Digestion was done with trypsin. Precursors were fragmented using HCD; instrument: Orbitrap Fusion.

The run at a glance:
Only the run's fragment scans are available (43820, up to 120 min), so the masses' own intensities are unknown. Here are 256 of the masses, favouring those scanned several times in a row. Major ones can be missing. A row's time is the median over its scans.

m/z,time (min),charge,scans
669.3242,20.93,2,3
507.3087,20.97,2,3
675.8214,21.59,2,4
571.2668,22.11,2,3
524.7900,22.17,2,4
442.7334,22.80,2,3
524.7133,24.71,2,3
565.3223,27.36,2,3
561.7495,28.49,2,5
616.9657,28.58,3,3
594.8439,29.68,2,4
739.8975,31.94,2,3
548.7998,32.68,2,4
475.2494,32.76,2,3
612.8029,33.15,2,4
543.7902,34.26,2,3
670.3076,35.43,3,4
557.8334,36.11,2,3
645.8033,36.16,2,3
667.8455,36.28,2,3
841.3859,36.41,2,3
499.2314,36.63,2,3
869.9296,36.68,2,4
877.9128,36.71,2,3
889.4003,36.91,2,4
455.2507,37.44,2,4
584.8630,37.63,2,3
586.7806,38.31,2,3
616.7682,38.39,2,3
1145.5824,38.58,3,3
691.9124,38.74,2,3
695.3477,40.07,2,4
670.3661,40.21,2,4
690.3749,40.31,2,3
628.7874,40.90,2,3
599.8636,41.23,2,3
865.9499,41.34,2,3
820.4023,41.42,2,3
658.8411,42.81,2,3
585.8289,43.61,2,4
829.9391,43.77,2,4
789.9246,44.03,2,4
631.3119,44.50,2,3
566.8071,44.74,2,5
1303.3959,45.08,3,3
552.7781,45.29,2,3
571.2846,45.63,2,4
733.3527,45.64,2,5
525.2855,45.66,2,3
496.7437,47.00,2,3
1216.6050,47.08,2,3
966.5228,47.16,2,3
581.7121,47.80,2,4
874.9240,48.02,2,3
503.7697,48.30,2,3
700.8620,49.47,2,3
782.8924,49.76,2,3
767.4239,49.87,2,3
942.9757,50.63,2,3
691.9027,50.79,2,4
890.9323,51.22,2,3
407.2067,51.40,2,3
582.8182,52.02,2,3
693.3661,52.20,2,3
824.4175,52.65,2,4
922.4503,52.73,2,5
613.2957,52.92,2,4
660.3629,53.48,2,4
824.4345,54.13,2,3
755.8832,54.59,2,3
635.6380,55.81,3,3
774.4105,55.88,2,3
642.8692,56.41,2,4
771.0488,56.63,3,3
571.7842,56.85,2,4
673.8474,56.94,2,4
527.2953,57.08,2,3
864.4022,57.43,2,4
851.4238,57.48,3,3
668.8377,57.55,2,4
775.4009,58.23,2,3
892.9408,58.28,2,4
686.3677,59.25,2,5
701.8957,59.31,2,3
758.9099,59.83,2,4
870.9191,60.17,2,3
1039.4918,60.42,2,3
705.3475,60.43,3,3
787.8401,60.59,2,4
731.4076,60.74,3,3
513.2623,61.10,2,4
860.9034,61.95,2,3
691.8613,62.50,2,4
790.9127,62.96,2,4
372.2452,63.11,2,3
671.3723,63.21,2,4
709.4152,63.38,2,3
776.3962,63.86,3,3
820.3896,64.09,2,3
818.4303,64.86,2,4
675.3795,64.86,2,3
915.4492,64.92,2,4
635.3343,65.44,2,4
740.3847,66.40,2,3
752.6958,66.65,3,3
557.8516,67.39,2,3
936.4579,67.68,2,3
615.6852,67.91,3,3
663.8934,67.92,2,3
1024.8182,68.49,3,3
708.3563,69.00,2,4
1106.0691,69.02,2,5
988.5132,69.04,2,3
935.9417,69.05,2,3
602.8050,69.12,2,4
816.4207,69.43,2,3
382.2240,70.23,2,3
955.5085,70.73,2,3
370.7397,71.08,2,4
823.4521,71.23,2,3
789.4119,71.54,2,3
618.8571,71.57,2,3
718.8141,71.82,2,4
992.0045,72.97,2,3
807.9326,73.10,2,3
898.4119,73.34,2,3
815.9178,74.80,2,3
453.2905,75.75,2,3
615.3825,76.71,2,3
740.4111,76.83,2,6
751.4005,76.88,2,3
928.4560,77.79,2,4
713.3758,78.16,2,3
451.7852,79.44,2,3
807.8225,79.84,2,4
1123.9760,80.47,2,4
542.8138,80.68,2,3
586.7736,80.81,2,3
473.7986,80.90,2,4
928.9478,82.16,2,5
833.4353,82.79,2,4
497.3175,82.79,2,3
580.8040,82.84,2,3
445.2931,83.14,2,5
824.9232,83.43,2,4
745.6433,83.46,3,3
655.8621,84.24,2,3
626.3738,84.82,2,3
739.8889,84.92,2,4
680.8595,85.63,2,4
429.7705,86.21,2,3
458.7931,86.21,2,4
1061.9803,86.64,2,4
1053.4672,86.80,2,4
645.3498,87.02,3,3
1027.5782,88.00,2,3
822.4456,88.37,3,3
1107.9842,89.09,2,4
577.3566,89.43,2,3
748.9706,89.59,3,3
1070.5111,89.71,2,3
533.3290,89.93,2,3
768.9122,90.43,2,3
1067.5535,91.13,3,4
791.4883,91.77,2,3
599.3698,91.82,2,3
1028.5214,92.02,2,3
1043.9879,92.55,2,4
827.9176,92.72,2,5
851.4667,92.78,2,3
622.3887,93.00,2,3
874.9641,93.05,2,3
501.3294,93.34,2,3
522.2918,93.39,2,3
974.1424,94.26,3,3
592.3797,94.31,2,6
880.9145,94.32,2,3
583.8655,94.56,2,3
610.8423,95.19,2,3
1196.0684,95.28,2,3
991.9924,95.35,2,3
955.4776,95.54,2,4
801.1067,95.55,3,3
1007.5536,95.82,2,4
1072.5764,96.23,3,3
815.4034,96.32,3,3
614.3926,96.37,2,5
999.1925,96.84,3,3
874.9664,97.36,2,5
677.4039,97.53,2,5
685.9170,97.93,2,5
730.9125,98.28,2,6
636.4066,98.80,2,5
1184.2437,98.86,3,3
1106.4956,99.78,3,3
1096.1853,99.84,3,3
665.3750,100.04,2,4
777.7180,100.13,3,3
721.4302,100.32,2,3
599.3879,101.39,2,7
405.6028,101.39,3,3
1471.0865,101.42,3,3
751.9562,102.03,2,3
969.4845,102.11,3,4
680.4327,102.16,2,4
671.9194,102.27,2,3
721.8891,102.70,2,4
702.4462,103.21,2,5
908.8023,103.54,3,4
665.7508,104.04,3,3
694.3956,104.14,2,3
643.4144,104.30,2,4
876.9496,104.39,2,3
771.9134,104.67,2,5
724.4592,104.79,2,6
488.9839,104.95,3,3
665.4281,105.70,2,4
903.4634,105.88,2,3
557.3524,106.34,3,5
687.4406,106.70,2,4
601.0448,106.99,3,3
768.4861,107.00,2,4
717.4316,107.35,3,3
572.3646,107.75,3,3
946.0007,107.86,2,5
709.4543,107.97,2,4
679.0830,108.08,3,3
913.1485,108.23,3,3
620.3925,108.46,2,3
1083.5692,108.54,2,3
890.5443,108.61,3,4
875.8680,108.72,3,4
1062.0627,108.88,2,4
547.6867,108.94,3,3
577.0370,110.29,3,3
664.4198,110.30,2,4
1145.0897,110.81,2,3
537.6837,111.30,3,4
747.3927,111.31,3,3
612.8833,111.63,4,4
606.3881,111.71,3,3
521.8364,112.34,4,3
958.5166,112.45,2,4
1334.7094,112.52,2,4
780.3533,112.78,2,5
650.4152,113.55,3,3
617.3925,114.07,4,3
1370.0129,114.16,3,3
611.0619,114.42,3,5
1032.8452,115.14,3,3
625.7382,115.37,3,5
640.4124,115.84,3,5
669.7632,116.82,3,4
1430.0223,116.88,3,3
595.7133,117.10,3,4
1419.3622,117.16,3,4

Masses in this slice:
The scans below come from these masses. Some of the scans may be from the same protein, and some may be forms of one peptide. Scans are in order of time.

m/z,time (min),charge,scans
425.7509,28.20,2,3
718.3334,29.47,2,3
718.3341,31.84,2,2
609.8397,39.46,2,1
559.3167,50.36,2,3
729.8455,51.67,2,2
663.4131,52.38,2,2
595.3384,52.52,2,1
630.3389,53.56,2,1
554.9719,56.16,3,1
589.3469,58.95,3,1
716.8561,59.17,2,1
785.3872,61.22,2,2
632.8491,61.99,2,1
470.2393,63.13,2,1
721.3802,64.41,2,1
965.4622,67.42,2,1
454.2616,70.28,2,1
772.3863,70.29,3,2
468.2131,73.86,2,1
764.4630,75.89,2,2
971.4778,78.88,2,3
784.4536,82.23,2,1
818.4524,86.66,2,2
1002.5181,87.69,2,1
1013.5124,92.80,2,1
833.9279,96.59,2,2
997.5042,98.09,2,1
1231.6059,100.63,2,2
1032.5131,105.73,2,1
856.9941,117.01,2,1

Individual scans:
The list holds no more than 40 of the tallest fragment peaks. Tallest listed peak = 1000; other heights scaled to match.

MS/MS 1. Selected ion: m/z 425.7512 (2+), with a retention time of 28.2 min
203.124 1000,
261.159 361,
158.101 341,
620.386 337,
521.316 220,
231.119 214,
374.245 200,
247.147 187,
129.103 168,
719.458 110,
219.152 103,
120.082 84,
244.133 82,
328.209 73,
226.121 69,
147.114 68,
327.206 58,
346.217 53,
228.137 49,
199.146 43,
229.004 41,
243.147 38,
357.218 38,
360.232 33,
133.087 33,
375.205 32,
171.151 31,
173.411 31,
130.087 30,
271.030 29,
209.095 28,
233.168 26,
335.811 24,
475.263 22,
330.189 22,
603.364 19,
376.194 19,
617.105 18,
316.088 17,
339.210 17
Peak identities:
ion	m/z
y1 +K	147.114
y2 +N	261.159
y3 +L	374.245
y4 +F	521.316
y5 +V	620.386
y6 +V	719.458
y6(2+)	360.232
b2 +MV	231.119
b3 +V	330.189
y1-H2O	129.103
y1-NH3	130.087
y2-H2O	243.147
y2-NH3	244.133
y3-NH3	357.218
y5-NH3	603.364
a2	203.124
int. VV-CO	171.151
int. VV	199.146
int. VF-CO	219.152
int. LN	228.137
int. VF	247.147
int. VVF	346.217
int. FLN	375.205
imm(F)	120.082
Likeliest peptide: MVVFLNK
ID confidence: 99%

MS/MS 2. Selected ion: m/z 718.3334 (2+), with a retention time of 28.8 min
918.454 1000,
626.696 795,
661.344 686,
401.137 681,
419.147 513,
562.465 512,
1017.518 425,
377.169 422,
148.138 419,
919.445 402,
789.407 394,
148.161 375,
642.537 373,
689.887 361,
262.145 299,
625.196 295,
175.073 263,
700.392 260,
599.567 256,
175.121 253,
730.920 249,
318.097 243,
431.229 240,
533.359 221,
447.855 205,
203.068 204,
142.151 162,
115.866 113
Peak identities:
ion	m/z
y2 +DK	262.145
y3 +D	377.169
y7	789.407
y8 +E	918.454
y9 +V	1017.518
b2 +DS	203.068
b3 +D	318.097
b4 +T	419.147
b4-H2O	401.137
a2	175.073
Likeliest peptide: DSDTVEAEIVDDK
ID confidence: 99%

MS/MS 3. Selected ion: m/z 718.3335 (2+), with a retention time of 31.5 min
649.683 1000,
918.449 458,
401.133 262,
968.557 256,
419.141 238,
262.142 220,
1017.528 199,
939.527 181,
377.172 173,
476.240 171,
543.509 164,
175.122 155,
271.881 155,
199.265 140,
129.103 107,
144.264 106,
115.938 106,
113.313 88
The same precursor as scan 2, but 3 min later. Shared peaks include that scan's b4, y2, y3, y8 and y9.
Peak identities:
ion	m/z
y2 +DK	262.142
y3 +D	377.172
y4 +V	476.240
y8	918.449
y9 +V	1017.528
b4	419.141
y1-H2O	129.103
b4-H2O	401.133
Likeliest peptide: DSDTVEAEIVDDK
ID confidence: 90%

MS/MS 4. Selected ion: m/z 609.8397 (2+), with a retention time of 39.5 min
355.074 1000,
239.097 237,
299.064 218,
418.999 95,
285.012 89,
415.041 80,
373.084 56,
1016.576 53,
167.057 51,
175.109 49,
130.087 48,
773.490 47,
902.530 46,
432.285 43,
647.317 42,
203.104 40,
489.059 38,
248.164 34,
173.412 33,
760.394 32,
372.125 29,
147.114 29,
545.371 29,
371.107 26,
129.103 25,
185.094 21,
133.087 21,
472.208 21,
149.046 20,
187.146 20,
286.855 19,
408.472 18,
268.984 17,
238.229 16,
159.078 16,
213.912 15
Peak identities:
ion	m/z
y1 +K	147.114
y2 +T	248.164
y4 +AL	432.285
y5 +I	545.371
y7 +DL	773.490
y8 +E	902.530
y9 +N	1016.576
b2 +TT	203.104
y1-H2O	129.103
y1-NH3	130.087
b2-H2O	185.094
a2	175.109
Likeliest peptide: TTNEDLIALTK
ID confidence: 99%

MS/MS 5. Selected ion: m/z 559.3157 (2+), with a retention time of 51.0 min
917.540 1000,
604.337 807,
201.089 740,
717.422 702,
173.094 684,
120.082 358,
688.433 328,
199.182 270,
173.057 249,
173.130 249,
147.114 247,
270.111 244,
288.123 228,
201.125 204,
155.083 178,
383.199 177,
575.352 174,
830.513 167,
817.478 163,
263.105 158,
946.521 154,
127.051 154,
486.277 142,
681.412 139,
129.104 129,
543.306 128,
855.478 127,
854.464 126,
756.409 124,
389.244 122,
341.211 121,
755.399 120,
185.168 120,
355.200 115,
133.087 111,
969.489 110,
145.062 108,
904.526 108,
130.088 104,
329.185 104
Peak identities:
ion	m/z
y1 +K	147.114
y3 +LE	389.244
y5 +SQ	604.337
y6 +I	717.422
y7 +L	830.513
y8 +S	917.540
b2 +AE	201.089
b3 +S	288.123
y1-H2O	129.104
y1-NH3	130.088
b3-H2O	270.111
b4-H2O	383.199
a2	173.094
int. SL-CO	173.130
int. SL	201.125
int. ISQ	329.185
Likeliest peptide: AESLISQLEK
ID confidence: 99%

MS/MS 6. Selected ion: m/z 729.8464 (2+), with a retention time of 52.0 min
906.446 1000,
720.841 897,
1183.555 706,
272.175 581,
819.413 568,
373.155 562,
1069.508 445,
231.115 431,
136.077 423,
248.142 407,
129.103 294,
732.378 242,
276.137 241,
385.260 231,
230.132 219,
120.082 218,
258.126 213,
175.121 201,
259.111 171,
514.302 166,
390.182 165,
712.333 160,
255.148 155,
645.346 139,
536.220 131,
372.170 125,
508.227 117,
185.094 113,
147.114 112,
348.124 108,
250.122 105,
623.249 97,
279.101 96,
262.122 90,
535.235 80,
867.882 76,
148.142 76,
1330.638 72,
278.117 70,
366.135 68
Peak identities:
ion	m/z
y1 +R	175.121
y2 +P	272.175
y3 +I	385.260
y4 +E	514.302
y5 +M	645.346
y6 +S	732.378
y7 +S	819.413
y8 +S	906.446
y9 +Y	1069.508
y10 +N	1183.555
b2 +QF	276.137
b3 +N	390.182
y2-NH3	255.148
b2-H2O	258.126
b2-NH3	259.111
b3-H2O	372.170
b3-NH3	373.155
b4-H2O	535.235
b4-NH3	536.220
b5-NH3	623.249
a2	248.142
precursor-H2O(2+)	720.841
int. NY-CO	250.122
int. FN	262.122
int. NY	278.117
int. SME	348.124
imm(F)	120.082
imm(Y)	136.077
Likeliest peptide: QFNYSSSMEIPR
ID confidence: 99%

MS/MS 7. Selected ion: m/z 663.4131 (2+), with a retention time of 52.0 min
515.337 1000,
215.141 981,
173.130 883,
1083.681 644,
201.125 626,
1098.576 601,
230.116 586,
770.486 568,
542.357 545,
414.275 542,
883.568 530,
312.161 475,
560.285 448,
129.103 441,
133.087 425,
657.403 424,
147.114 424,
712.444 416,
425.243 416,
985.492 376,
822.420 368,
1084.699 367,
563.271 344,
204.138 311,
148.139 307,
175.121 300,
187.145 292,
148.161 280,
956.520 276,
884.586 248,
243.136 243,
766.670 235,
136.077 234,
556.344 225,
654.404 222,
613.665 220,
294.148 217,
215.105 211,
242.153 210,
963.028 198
Peak identities:
ion	m/z
y1 +K	147.114
y2 +G	204.138
y4 +PI	414.275
y5 +K	542.357
y6 +D	657.403
y7 +I	770.486
y8 +L	883.568
y10 +SL	1083.681
b2 +EI	243.136
b5 +SLL	556.344
y1-H2O	129.103
b3-H2O	312.161
b4-H2O	425.243
a2	215.141
precursor-H2O(2+)	654.404
Likeliest peptide: EISLLIDKPIGK
ID confidence: 99%

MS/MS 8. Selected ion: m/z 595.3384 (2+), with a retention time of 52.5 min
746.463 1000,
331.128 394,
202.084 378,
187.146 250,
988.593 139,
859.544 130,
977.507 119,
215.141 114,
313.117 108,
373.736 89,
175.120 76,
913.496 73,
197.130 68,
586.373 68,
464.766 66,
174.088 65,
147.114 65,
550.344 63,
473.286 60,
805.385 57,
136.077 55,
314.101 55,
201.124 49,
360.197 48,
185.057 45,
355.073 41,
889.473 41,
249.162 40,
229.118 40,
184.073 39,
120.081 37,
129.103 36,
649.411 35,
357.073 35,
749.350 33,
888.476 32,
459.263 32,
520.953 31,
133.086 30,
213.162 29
Peak identities:
ion	m/z
y1 +R	175.120
y4 +YVI	550.344
y5 +V	649.411
y6 +P	746.463
y6(2+)	373.736
y7 +I	859.544
y8 +E	988.593
b2 +NS	202.084
b3 +E	331.128
b2-H2O	184.073
b2-NH3	185.057
b3-H2O	313.117
b3-NH3	314.101
a2	174.088
int. PV	197.130
int. VI	213.162
int. PVY	360.197
int. PVYV	459.263
imm(Y)	136.077
Likeliest peptide: NSEIPVYVIR
ID confidence: 99%

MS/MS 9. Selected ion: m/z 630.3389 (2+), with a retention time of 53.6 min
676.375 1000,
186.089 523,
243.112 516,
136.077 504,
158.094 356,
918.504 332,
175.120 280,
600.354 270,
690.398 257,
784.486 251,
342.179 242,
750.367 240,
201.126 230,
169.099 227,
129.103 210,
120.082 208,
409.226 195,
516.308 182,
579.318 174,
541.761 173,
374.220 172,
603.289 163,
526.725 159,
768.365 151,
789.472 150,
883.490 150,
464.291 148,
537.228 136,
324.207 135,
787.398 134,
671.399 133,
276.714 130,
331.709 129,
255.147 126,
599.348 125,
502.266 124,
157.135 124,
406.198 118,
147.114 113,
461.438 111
Peak identities:
ion	m/z
y1 +K	147.114
y4 +GFI	464.291
y5 +N(deam)	579.318
y6 +P	676.375
y8 +LE	918.504
b2 +NA	186.089
b3 +G	243.112
b4 +V	342.179
y1-H2O	129.103
y7-H2O	787.398
a2	158.094
imm(F)	120.082
Likeliest peptide: NAGVLEPN(deam)GFIK
ID confidence: 90%

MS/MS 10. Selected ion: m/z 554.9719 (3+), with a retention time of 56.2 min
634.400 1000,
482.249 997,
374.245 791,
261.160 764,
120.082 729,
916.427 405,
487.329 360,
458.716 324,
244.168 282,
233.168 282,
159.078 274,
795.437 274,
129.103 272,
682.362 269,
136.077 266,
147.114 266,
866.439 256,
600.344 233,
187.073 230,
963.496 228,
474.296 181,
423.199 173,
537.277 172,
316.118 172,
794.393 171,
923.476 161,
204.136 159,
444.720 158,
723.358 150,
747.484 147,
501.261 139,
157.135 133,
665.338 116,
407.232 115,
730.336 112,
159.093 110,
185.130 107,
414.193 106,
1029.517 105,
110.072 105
Peak identities:
ion	m/z
y1 +K	147.114
y2 +G	204.136
y3 +G	261.160
y4 +L	374.245
y5 +I	487.329
y5(2+)	244.168
y6 +F	634.400
y7 +I	747.484
b7(2+)	423.199
b8 +A	916.427
b8(2+)	458.716
b9 +I	1029.517
y1-H2O	129.103
b7-H2O(2+)	414.193
int. AI-CO	157.135
int. DA-CO	159.078
int. AI	185.130
int. DA	187.073
imm(H)	110.072
imm(F)	120.082
imm(Y)	136.077
Likeliest peptide: VSHKDYDAIFILGGK
ID confidence: 99%

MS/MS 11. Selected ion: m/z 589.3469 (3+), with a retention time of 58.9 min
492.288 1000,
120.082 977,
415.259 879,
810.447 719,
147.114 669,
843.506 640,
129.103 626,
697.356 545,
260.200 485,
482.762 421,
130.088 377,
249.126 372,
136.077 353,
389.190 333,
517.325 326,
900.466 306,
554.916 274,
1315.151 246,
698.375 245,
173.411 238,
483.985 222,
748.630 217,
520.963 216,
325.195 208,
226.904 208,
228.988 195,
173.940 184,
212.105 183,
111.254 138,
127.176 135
Peak identities:
ion	m/z
y1 +K	147.114
y2 +L	260.200
y7	843.506
b6	697.356
b7 +L	810.447
y1-H2O	129.103
y1-NH3	130.088
Likeliest peptide: LKEDPNLLNEQVILK
ID confidence: 90%

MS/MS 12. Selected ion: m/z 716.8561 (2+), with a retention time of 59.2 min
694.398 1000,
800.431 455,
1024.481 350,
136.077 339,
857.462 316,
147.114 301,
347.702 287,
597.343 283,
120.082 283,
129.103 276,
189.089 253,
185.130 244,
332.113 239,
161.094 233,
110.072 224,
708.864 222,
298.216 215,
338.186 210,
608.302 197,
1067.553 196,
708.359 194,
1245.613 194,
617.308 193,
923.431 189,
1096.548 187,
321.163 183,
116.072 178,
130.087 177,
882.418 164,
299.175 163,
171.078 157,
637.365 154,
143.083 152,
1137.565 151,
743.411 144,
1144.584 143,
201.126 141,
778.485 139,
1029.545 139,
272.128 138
Peak identities:
ion	m/z
y1 +K	147.114
y5	637.365
y6 +Y	800.431
b2 +ST	189.089
y1-H2O	129.103
y1-NH3	130.087
b2-H2O	171.078
b3-H2O	272.128
a2	161.094
imm(F)	120.082
imm(Y)	136.077
Likeliest peptide: STTDDIYFETIK
ID confidence: 90%

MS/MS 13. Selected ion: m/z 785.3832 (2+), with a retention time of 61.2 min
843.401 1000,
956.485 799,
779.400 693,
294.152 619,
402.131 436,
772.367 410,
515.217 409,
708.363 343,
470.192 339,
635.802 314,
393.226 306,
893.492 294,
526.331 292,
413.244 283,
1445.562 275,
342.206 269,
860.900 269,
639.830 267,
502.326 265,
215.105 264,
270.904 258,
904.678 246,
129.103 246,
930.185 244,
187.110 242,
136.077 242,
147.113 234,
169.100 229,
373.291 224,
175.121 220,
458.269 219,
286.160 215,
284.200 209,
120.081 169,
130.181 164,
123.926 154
Peak identities:
ion	m/z
y1 +K	147.113
y2 +M(ox)	294.152
y6	772.367
y7 +A	843.401
y8 +L	956.485
b2 +VD	215.105
y1-H2O	129.103
y4-CH4SO	458.269
y6-CH4SO	708.363
y7-CH4SO	779.400
a2	187.110
int. DLL	342.206
int. DGND	402.131
int. DLLA	413.244
imm(Y)	136.077
Likeliest peptide: VDGNDLLASYEVM(ox)K
ID confidence: 90%

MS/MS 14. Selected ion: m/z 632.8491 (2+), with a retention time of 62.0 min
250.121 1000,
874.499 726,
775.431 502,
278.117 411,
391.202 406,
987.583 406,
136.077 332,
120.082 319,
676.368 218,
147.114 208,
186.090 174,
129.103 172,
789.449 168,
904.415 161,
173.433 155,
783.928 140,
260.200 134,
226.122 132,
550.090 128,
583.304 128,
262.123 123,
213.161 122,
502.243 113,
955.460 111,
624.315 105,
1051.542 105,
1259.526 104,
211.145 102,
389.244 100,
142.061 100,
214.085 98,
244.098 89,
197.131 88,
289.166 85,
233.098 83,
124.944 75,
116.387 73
Peak identities:
ion	m/z
y1 +K	147.114
y3 +LE	389.244
y7	775.431
y8 +V	874.499
y9 +I	987.583
b2 +NY	278.117
b3 +I	391.202
y1-H2O	129.103
a2	250.121
int. IV	213.161
imm(Y)	136.077
Likeliest peptide: NYIVASDLLEK
ID confidence: 98%

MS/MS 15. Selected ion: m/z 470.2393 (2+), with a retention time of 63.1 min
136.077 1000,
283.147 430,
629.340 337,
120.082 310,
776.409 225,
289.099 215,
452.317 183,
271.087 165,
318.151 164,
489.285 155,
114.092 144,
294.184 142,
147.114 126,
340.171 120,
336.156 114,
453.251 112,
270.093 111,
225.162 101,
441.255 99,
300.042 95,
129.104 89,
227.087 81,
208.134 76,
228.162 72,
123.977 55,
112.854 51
Peak identities:
ion	m/z
y1 +K	147.114
y2 +F	294.184
y3 +F	441.255
y5 +ST	629.340
y6 +F	776.409
y1-H2O	129.104
a2	283.147
imm(F)	120.082
imm(Y)	136.077
Likeliest peptide: YFSTFFK
ID confidence: 98%

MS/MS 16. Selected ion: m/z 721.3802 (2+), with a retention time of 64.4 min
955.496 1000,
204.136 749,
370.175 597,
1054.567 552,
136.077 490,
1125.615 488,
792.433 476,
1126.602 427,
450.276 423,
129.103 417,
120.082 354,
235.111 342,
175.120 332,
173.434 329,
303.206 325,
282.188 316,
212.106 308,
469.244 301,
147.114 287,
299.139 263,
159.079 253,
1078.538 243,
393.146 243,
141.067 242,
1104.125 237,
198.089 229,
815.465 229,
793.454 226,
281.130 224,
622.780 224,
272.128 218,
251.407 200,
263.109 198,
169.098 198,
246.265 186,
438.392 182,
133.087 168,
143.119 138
Peak identities:
ion	m/z
y1 +K	147.114
y2 +G	204.136
y3 +V	303.206
y4 +F	450.276
y7 +DNL	792.433
y8 +Y	955.496
y9 +V	1054.567
y10 +A	1125.615
b2 +GT	159.079
y1-H2O	129.103
b2-H2O	141.067
b3-H2O	198.089
b4-H2O	299.139
b5-H2O	370.175
b6-H2O	469.244
int. YDN	393.146
imm(F)	120.082
imm(Y)	136.077
Likeliest peptide: GTGTAVYDNLFVGK
ID confidence: 99%

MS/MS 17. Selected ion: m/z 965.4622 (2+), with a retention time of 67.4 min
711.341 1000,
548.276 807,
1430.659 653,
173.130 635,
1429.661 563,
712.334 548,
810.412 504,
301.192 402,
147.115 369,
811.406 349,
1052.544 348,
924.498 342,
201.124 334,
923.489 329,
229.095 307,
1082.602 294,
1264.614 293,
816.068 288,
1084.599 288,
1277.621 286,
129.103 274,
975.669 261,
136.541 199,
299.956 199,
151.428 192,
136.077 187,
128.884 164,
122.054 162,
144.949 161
Peak identities:
ion	m/z
y1 +K	147.115
y5	548.276
y6 +Y	711.341
y7 +V	810.412
y8 +L	923.489
y9 +E	1052.544
y12 +DDF	1429.661
b2 +SL	201.124
y1-H2O	129.103
a2	173.130
int. NN	229.095
imm(Y)	136.077
y8 isotope	924.498
y12 isotope	1430.659
Likeliest peptide: SLNNADDFELVYSQGEK as its M+1 isotope
ID confidence: 98%

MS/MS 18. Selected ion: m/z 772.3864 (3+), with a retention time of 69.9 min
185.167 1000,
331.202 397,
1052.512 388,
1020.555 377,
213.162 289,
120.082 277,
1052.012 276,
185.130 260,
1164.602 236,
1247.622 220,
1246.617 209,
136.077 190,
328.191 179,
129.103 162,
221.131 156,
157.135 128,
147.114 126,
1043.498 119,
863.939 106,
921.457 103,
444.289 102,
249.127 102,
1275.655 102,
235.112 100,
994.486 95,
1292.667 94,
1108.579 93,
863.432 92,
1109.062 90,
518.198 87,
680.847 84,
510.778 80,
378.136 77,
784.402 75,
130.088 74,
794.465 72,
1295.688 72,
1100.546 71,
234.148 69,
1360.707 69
Peak identities:
ion	m/z
y1 +K	147.114
y8	1020.555
y8(2+)	510.778
y10 +GS	1164.602
y11 +Q	1292.667
y13(2+) +FQ	784.402
y15(2+) +SA	863.432
y17(2+) +FD	994.486
b2 +VI	213.162
b3 +D	328.191
y1-H2O	129.103
y1-NH3	130.088
a2	185.167
int. DFD	378.136
imm(F)	120.082
imm(Y)	136.077
y15(2+) isotope	863.939
Likeliest peptide: VIDFDSAFQQGSPEYENLKK
ID confidence: 90%

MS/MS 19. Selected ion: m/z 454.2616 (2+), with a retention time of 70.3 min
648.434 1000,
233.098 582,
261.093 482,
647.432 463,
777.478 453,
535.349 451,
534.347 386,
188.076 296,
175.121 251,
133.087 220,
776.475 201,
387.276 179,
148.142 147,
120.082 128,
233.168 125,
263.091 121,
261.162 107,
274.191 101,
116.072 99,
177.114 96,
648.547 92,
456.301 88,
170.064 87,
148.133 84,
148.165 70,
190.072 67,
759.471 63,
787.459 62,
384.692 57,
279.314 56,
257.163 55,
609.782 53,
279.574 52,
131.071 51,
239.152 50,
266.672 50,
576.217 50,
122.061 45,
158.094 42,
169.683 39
Peak identities:
ion	m/z
y1 +R	175.121
y2 +V	274.191
y3 +L	387.276
y4 +F	534.347
y5 +L	647.432
y6 +E	776.475
b2 +ME	261.093
y1-NH3	158.094
y2-NH3	257.163
a2	233.098
int. LF-CO	233.168
int. LF	261.162
imm(F)	120.082
Likeliest peptide: MELFLVR
ID confidence: 99%

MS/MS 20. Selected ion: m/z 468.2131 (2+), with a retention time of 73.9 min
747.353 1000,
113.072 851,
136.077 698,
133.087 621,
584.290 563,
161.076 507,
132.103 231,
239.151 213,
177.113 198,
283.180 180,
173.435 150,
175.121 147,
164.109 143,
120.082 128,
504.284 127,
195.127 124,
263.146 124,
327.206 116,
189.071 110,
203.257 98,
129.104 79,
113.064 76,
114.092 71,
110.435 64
Peak identities:
ion	m/z
y1 +R	175.121
y4 +DFF	584.290
y5 +Y	747.353
b2 +GM	189.071
a2	161.076
imm(F)	120.082
imm(Y)	136.077
Likeliest peptide: GMYDFFR
ID confidence: 80%

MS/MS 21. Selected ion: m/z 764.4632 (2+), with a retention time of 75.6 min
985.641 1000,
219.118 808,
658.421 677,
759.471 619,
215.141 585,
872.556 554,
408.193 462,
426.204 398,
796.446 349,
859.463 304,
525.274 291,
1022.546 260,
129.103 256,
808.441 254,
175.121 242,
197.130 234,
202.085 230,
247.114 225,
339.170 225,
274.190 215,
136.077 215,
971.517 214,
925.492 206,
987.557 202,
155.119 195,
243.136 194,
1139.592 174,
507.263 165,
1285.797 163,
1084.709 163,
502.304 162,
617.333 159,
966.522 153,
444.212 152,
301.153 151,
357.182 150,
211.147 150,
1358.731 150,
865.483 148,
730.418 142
Peak identities:
ion	m/z
y6	658.421
y7 +T	759.471
y8 +L	872.556
y9 +L	985.641
y10 +V	1084.709
y12 +NS	1285.797
b2 +EI	243.136
b3 +N	357.182
b4 +S	444.212
y1-H2O	129.103
b3-H2O	339.170
b4-H2O	426.204
b5-H2O	525.274
a2	215.141
int. NS	202.085
int. NSV	301.153
Likeliest peptide: EINSVLLTPTLVTK
ID confidence: 99%

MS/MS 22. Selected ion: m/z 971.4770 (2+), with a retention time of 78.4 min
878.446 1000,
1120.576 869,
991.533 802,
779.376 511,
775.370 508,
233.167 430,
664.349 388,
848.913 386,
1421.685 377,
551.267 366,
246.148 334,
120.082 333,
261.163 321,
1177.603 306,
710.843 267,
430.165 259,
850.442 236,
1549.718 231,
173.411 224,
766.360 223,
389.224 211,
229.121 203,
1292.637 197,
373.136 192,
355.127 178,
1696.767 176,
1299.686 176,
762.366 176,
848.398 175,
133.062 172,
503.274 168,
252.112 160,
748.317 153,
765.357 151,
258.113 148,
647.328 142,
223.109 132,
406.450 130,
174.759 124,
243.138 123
Peak identities: no assignments
Likeliest peptide: not identified

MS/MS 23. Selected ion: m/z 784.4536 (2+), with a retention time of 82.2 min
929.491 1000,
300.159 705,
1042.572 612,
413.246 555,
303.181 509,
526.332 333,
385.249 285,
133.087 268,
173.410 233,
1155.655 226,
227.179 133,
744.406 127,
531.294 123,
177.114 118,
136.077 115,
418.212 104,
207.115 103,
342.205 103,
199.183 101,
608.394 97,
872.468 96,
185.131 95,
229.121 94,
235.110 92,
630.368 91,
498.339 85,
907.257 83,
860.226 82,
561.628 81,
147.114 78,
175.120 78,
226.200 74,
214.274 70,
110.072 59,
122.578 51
Peak identities:
ion	m/z
y1 +R	175.120
y2 +Q	303.181
y3 +D	418.212
y4 +L	531.294
y5 +V	630.368
y6 +N	744.406
y7 +Q	872.468
y8 +G	929.491
y9 +I	1042.572
y10 +L	1155.655
b2 +IA	185.131
b3 +D	300.159
b4 +L	413.246
b5 +L	526.332
a4	385.249
int. LL-CO	199.183
int. LL	227.179
int. DL	229.121
int. DLL	342.205
Likeliest peptide: IADLLIGQNVLDQR
ID confidence: 99%

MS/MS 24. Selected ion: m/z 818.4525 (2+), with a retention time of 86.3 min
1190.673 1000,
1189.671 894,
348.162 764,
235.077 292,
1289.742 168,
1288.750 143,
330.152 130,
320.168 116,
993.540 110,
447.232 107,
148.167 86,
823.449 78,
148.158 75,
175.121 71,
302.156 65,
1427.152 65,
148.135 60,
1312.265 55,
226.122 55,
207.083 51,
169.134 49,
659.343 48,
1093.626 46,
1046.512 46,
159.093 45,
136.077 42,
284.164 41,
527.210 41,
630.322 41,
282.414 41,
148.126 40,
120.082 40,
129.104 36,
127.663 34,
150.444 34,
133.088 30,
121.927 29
Peak identities:
ion	m/z
y1 +R	175.121
y9	993.540
y11 +PV	1189.671
y12 +V	1288.750
b2 +M(ox)S	235.077
b3 +I	348.162
b4 +V	447.232
b3-CH4SO	284.164
b3-H2O	330.152
a2	207.083
a3	320.168
imm(Y)	136.077
y11 isotope	1190.673
y12 isotope	1289.742
Likeliest peptide: M(ox)SIVPVGITAAEYLR
ID confidence: 90%

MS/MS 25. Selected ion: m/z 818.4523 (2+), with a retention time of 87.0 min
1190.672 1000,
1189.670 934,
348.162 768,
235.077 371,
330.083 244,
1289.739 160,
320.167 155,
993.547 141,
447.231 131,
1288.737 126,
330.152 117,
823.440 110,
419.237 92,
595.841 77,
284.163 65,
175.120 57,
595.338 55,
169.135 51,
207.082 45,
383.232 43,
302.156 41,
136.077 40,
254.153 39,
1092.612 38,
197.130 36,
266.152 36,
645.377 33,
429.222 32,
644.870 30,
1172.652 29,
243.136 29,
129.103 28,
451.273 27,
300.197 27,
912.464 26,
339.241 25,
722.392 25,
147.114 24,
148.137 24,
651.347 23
Same precursor as scan 24. The peaks in common include that scan's b2, b3, b4, y1, y9, y11 and y12.
Peak identities:
ion	m/z
y1 +R	175.120
y3 +YL	451.273
y5 +AE	651.347
y6 +A	722.392
y7 +T	823.440
y9 +GI	993.547
y10 +V	1092.612
y11 +P	1189.670
y11(2+)	595.338
y12 +V	1288.737
y12(2+)	644.870
b2 +M(ox)S	235.077
b3 +I	348.162
b4 +V	447.231
y11-NH3	1172.652
b3-CH4SO	284.163
b3-H2O	330.152
b4-CH4SO	383.232
b4-H2O	429.222
a2	207.082
a3	320.167
a4	419.237
int. VP-CO	169.135
int. VP	197.130
int. PVG	254.153
int. SIV	300.197
imm(Y)	136.077
y11(2+) isotope	595.841
y12(2+) isotope	645.377
y11 isotope	1190.672
y12 isotope	1289.739
Likeliest peptide: M(ox)SIVPVGITAAEYLR
ID confidence: 99%

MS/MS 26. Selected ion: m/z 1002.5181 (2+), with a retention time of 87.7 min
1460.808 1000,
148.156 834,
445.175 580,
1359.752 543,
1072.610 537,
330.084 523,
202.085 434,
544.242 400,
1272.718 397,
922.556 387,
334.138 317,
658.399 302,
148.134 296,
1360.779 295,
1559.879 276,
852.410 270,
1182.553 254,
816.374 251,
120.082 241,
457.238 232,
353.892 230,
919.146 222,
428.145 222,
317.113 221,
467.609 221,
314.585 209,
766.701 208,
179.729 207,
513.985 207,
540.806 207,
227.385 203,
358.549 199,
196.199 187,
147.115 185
Peak identities:
ion	m/z
y1 +K	147.115
y6	658.399
y10	1072.610
y12 +TV	1272.718
y13 +S	1359.752
y14 +T	1460.808
y15 +V	1559.879
b2 +NS	202.085
b3 +D	317.113
b4 +Q	445.175
b5 +V	544.242
b4-NH3	428.145
Likeliest peptide: NSDQVTSTVDSVLNQGVLK
ID confidence: 90%

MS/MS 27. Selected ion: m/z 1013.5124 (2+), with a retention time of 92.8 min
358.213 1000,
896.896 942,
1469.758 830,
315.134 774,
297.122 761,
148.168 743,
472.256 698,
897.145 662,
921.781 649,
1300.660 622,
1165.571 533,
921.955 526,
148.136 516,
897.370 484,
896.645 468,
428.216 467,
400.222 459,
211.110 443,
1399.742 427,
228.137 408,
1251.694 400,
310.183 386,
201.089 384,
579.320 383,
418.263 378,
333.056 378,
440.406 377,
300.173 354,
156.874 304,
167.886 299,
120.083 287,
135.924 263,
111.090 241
Peak identities:
ion	m/z
y3 +PNK	358.213
y4 +N	472.256
y13	1469.758
b2 +EA	201.089
b3 +N	315.134
b4 +L	428.216
b3-H2O	297.122
a4	400.222
Likeliest peptide: EANLEAVEDLDLELNPNK
ID confidence: 90%

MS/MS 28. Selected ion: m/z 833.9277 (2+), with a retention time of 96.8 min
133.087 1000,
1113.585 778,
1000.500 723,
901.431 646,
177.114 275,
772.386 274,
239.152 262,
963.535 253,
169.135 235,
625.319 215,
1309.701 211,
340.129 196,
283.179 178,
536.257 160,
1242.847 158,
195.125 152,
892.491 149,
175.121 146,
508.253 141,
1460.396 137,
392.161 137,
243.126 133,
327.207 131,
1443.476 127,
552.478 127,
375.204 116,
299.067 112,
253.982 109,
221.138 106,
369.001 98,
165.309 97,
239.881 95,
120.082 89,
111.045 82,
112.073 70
Peak identities:
ion	m/z
y1 +R	175.121
y4 +YTW	625.319
y5 +F	772.386
y6 +E	901.431
y7 +V	1000.500
y8 +L	1113.585
y10 +PV	1309.701
b4-H2O	340.129
b6-H2O	536.257
imm(F)	120.082
Likeliest peptide: EGNGPVLVEFYTWR
ID confidence: 99%

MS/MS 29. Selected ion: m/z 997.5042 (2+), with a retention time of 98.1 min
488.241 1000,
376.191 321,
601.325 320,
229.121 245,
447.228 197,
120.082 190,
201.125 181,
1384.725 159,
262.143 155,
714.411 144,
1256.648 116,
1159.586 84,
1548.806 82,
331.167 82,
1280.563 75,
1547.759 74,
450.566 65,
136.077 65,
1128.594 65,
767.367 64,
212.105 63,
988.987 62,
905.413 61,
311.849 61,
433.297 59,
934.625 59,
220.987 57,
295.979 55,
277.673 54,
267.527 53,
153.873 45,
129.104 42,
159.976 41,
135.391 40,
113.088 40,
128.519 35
Peak identities:
ion	m/z
y2 +DK	262.143
y4 +PE	488.241
y5 +L	601.325
y6 +I	714.411
y11	1256.648
b2 +DL	229.121
b3 +F	376.191
b4 +A	447.228
y1-H2O	129.104
a2	201.125
precursor-NH3(2+)	988.987
imm(F)	120.082
imm(Y)	136.077
Likeliest peptide: DLFAYQDEANIILPEDK
ID confidence: 99%

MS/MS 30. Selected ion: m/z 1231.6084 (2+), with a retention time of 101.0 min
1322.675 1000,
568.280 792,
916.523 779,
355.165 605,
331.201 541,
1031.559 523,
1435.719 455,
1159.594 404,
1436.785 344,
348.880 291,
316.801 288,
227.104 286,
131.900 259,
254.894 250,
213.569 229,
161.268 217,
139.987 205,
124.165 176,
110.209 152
Peak identities:
ion	m/z
y3 +SPK	331.201
y8	916.523
y9 +D	1031.559
y10 +Q	1159.594
y11 +Y	1322.675
int. EP	227.104
int. PEQ	355.165
int. PEQNV	568.280
Likeliest peptide: TNDEPEQNVIYQDPIDLFSPK
ID confidence: 90%

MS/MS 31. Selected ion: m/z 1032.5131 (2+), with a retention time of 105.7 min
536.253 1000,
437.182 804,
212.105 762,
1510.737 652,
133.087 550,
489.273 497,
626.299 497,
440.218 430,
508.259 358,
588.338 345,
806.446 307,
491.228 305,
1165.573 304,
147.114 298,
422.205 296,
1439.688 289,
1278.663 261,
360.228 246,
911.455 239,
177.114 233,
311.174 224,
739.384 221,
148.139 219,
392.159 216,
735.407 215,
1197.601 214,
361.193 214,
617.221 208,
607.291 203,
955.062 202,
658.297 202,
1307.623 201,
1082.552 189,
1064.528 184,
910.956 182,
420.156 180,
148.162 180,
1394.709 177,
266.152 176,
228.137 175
Peak identities:
ion	m/z
y1 +K	147.114
y3 +NV	360.228
y4 +E	489.273
y5 +V	588.338
y6 +F	735.407
y7 +A	806.446
y9 +FE	1082.552
y10 +D	1197.601
y12 +NQ	1439.688
y13 +A	1510.737
y16(2+) +PNV	910.956
y9-H2O	1064.528
y11-H2O	1307.623
b4-NH3	437.182
b5-NH3	536.253
b6-NH3	607.291
int. NP	212.105
int. PNV	311.174
y16(2+) isotope	911.455
Likeliest peptide: QNPNVANQDFEAFVENVK as its M+1 isotope
ID confidence: 98%

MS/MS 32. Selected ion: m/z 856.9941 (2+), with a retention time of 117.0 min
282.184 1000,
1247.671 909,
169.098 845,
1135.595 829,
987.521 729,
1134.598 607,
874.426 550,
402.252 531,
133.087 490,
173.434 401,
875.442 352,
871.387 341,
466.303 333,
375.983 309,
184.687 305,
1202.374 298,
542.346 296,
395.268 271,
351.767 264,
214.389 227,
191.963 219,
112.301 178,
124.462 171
Peak identities:
ion	m/z
y4	402.252
y8	874.426
y9 +I	987.521
y10 +F	1134.598
y11 +I	1247.671
b3 +LAP	282.184
b5 +AI	466.303
int. AP	169.098
int. PAII	395.268
y10 isotope	1135.595
Likeliest peptide: LAPAIIFIDELDAVGR
ID confidence: 90%

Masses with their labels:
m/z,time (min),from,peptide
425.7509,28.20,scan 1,MVVFLNK
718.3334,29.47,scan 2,DSDTVEAEIVDDK
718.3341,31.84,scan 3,DSDTVEAEIVDDK
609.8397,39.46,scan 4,TTNEDLIALTK
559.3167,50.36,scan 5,AESLISQLEK
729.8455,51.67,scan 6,QFNYSSSMEIPR
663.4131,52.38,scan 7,EISLLIDKPIGK
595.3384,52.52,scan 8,NSEIPVYVIR
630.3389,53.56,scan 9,NAGVLEPN(deam)GFIK
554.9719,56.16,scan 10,VSHKDYDAIFILGGK
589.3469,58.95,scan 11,LKEDPNLLNEQVILK
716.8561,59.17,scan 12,STTDDIYFETIK
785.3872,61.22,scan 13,VDGNDLLASYEVM(ox)K
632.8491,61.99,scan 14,NYIVASDLLEK
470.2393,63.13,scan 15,YFSTFFK
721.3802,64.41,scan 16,GTGTAVYDNLFVGK
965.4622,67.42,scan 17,SLNNADDFELVYSQGEK as its M+1 isotope
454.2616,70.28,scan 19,MELFLVR
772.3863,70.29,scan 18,VIDFDSAFQQGSPEYENLKK
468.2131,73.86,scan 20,GMYDFFR (uncertain)
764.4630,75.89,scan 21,EINSVLLTPTLVTK
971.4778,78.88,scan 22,not assigned
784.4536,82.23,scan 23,IADLLIGQNVLDQR
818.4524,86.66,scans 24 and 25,M(ox)SIVPVGITAAEYLR
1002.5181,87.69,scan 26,NSDQVTSTVDSVLNQGVLK
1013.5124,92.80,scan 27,EANLEAVEDLDLELNPNK
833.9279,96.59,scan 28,EGNGPVLVEFYTWR
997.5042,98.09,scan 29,DLFAYQDEANIILPEDK
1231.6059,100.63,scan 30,TNDEPEQNVIYQDPIDLFSPK
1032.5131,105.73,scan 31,QNPNVANQDFEAFVENVK as its M+1 isotope
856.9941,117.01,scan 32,LAPAIIFIDELDAVGR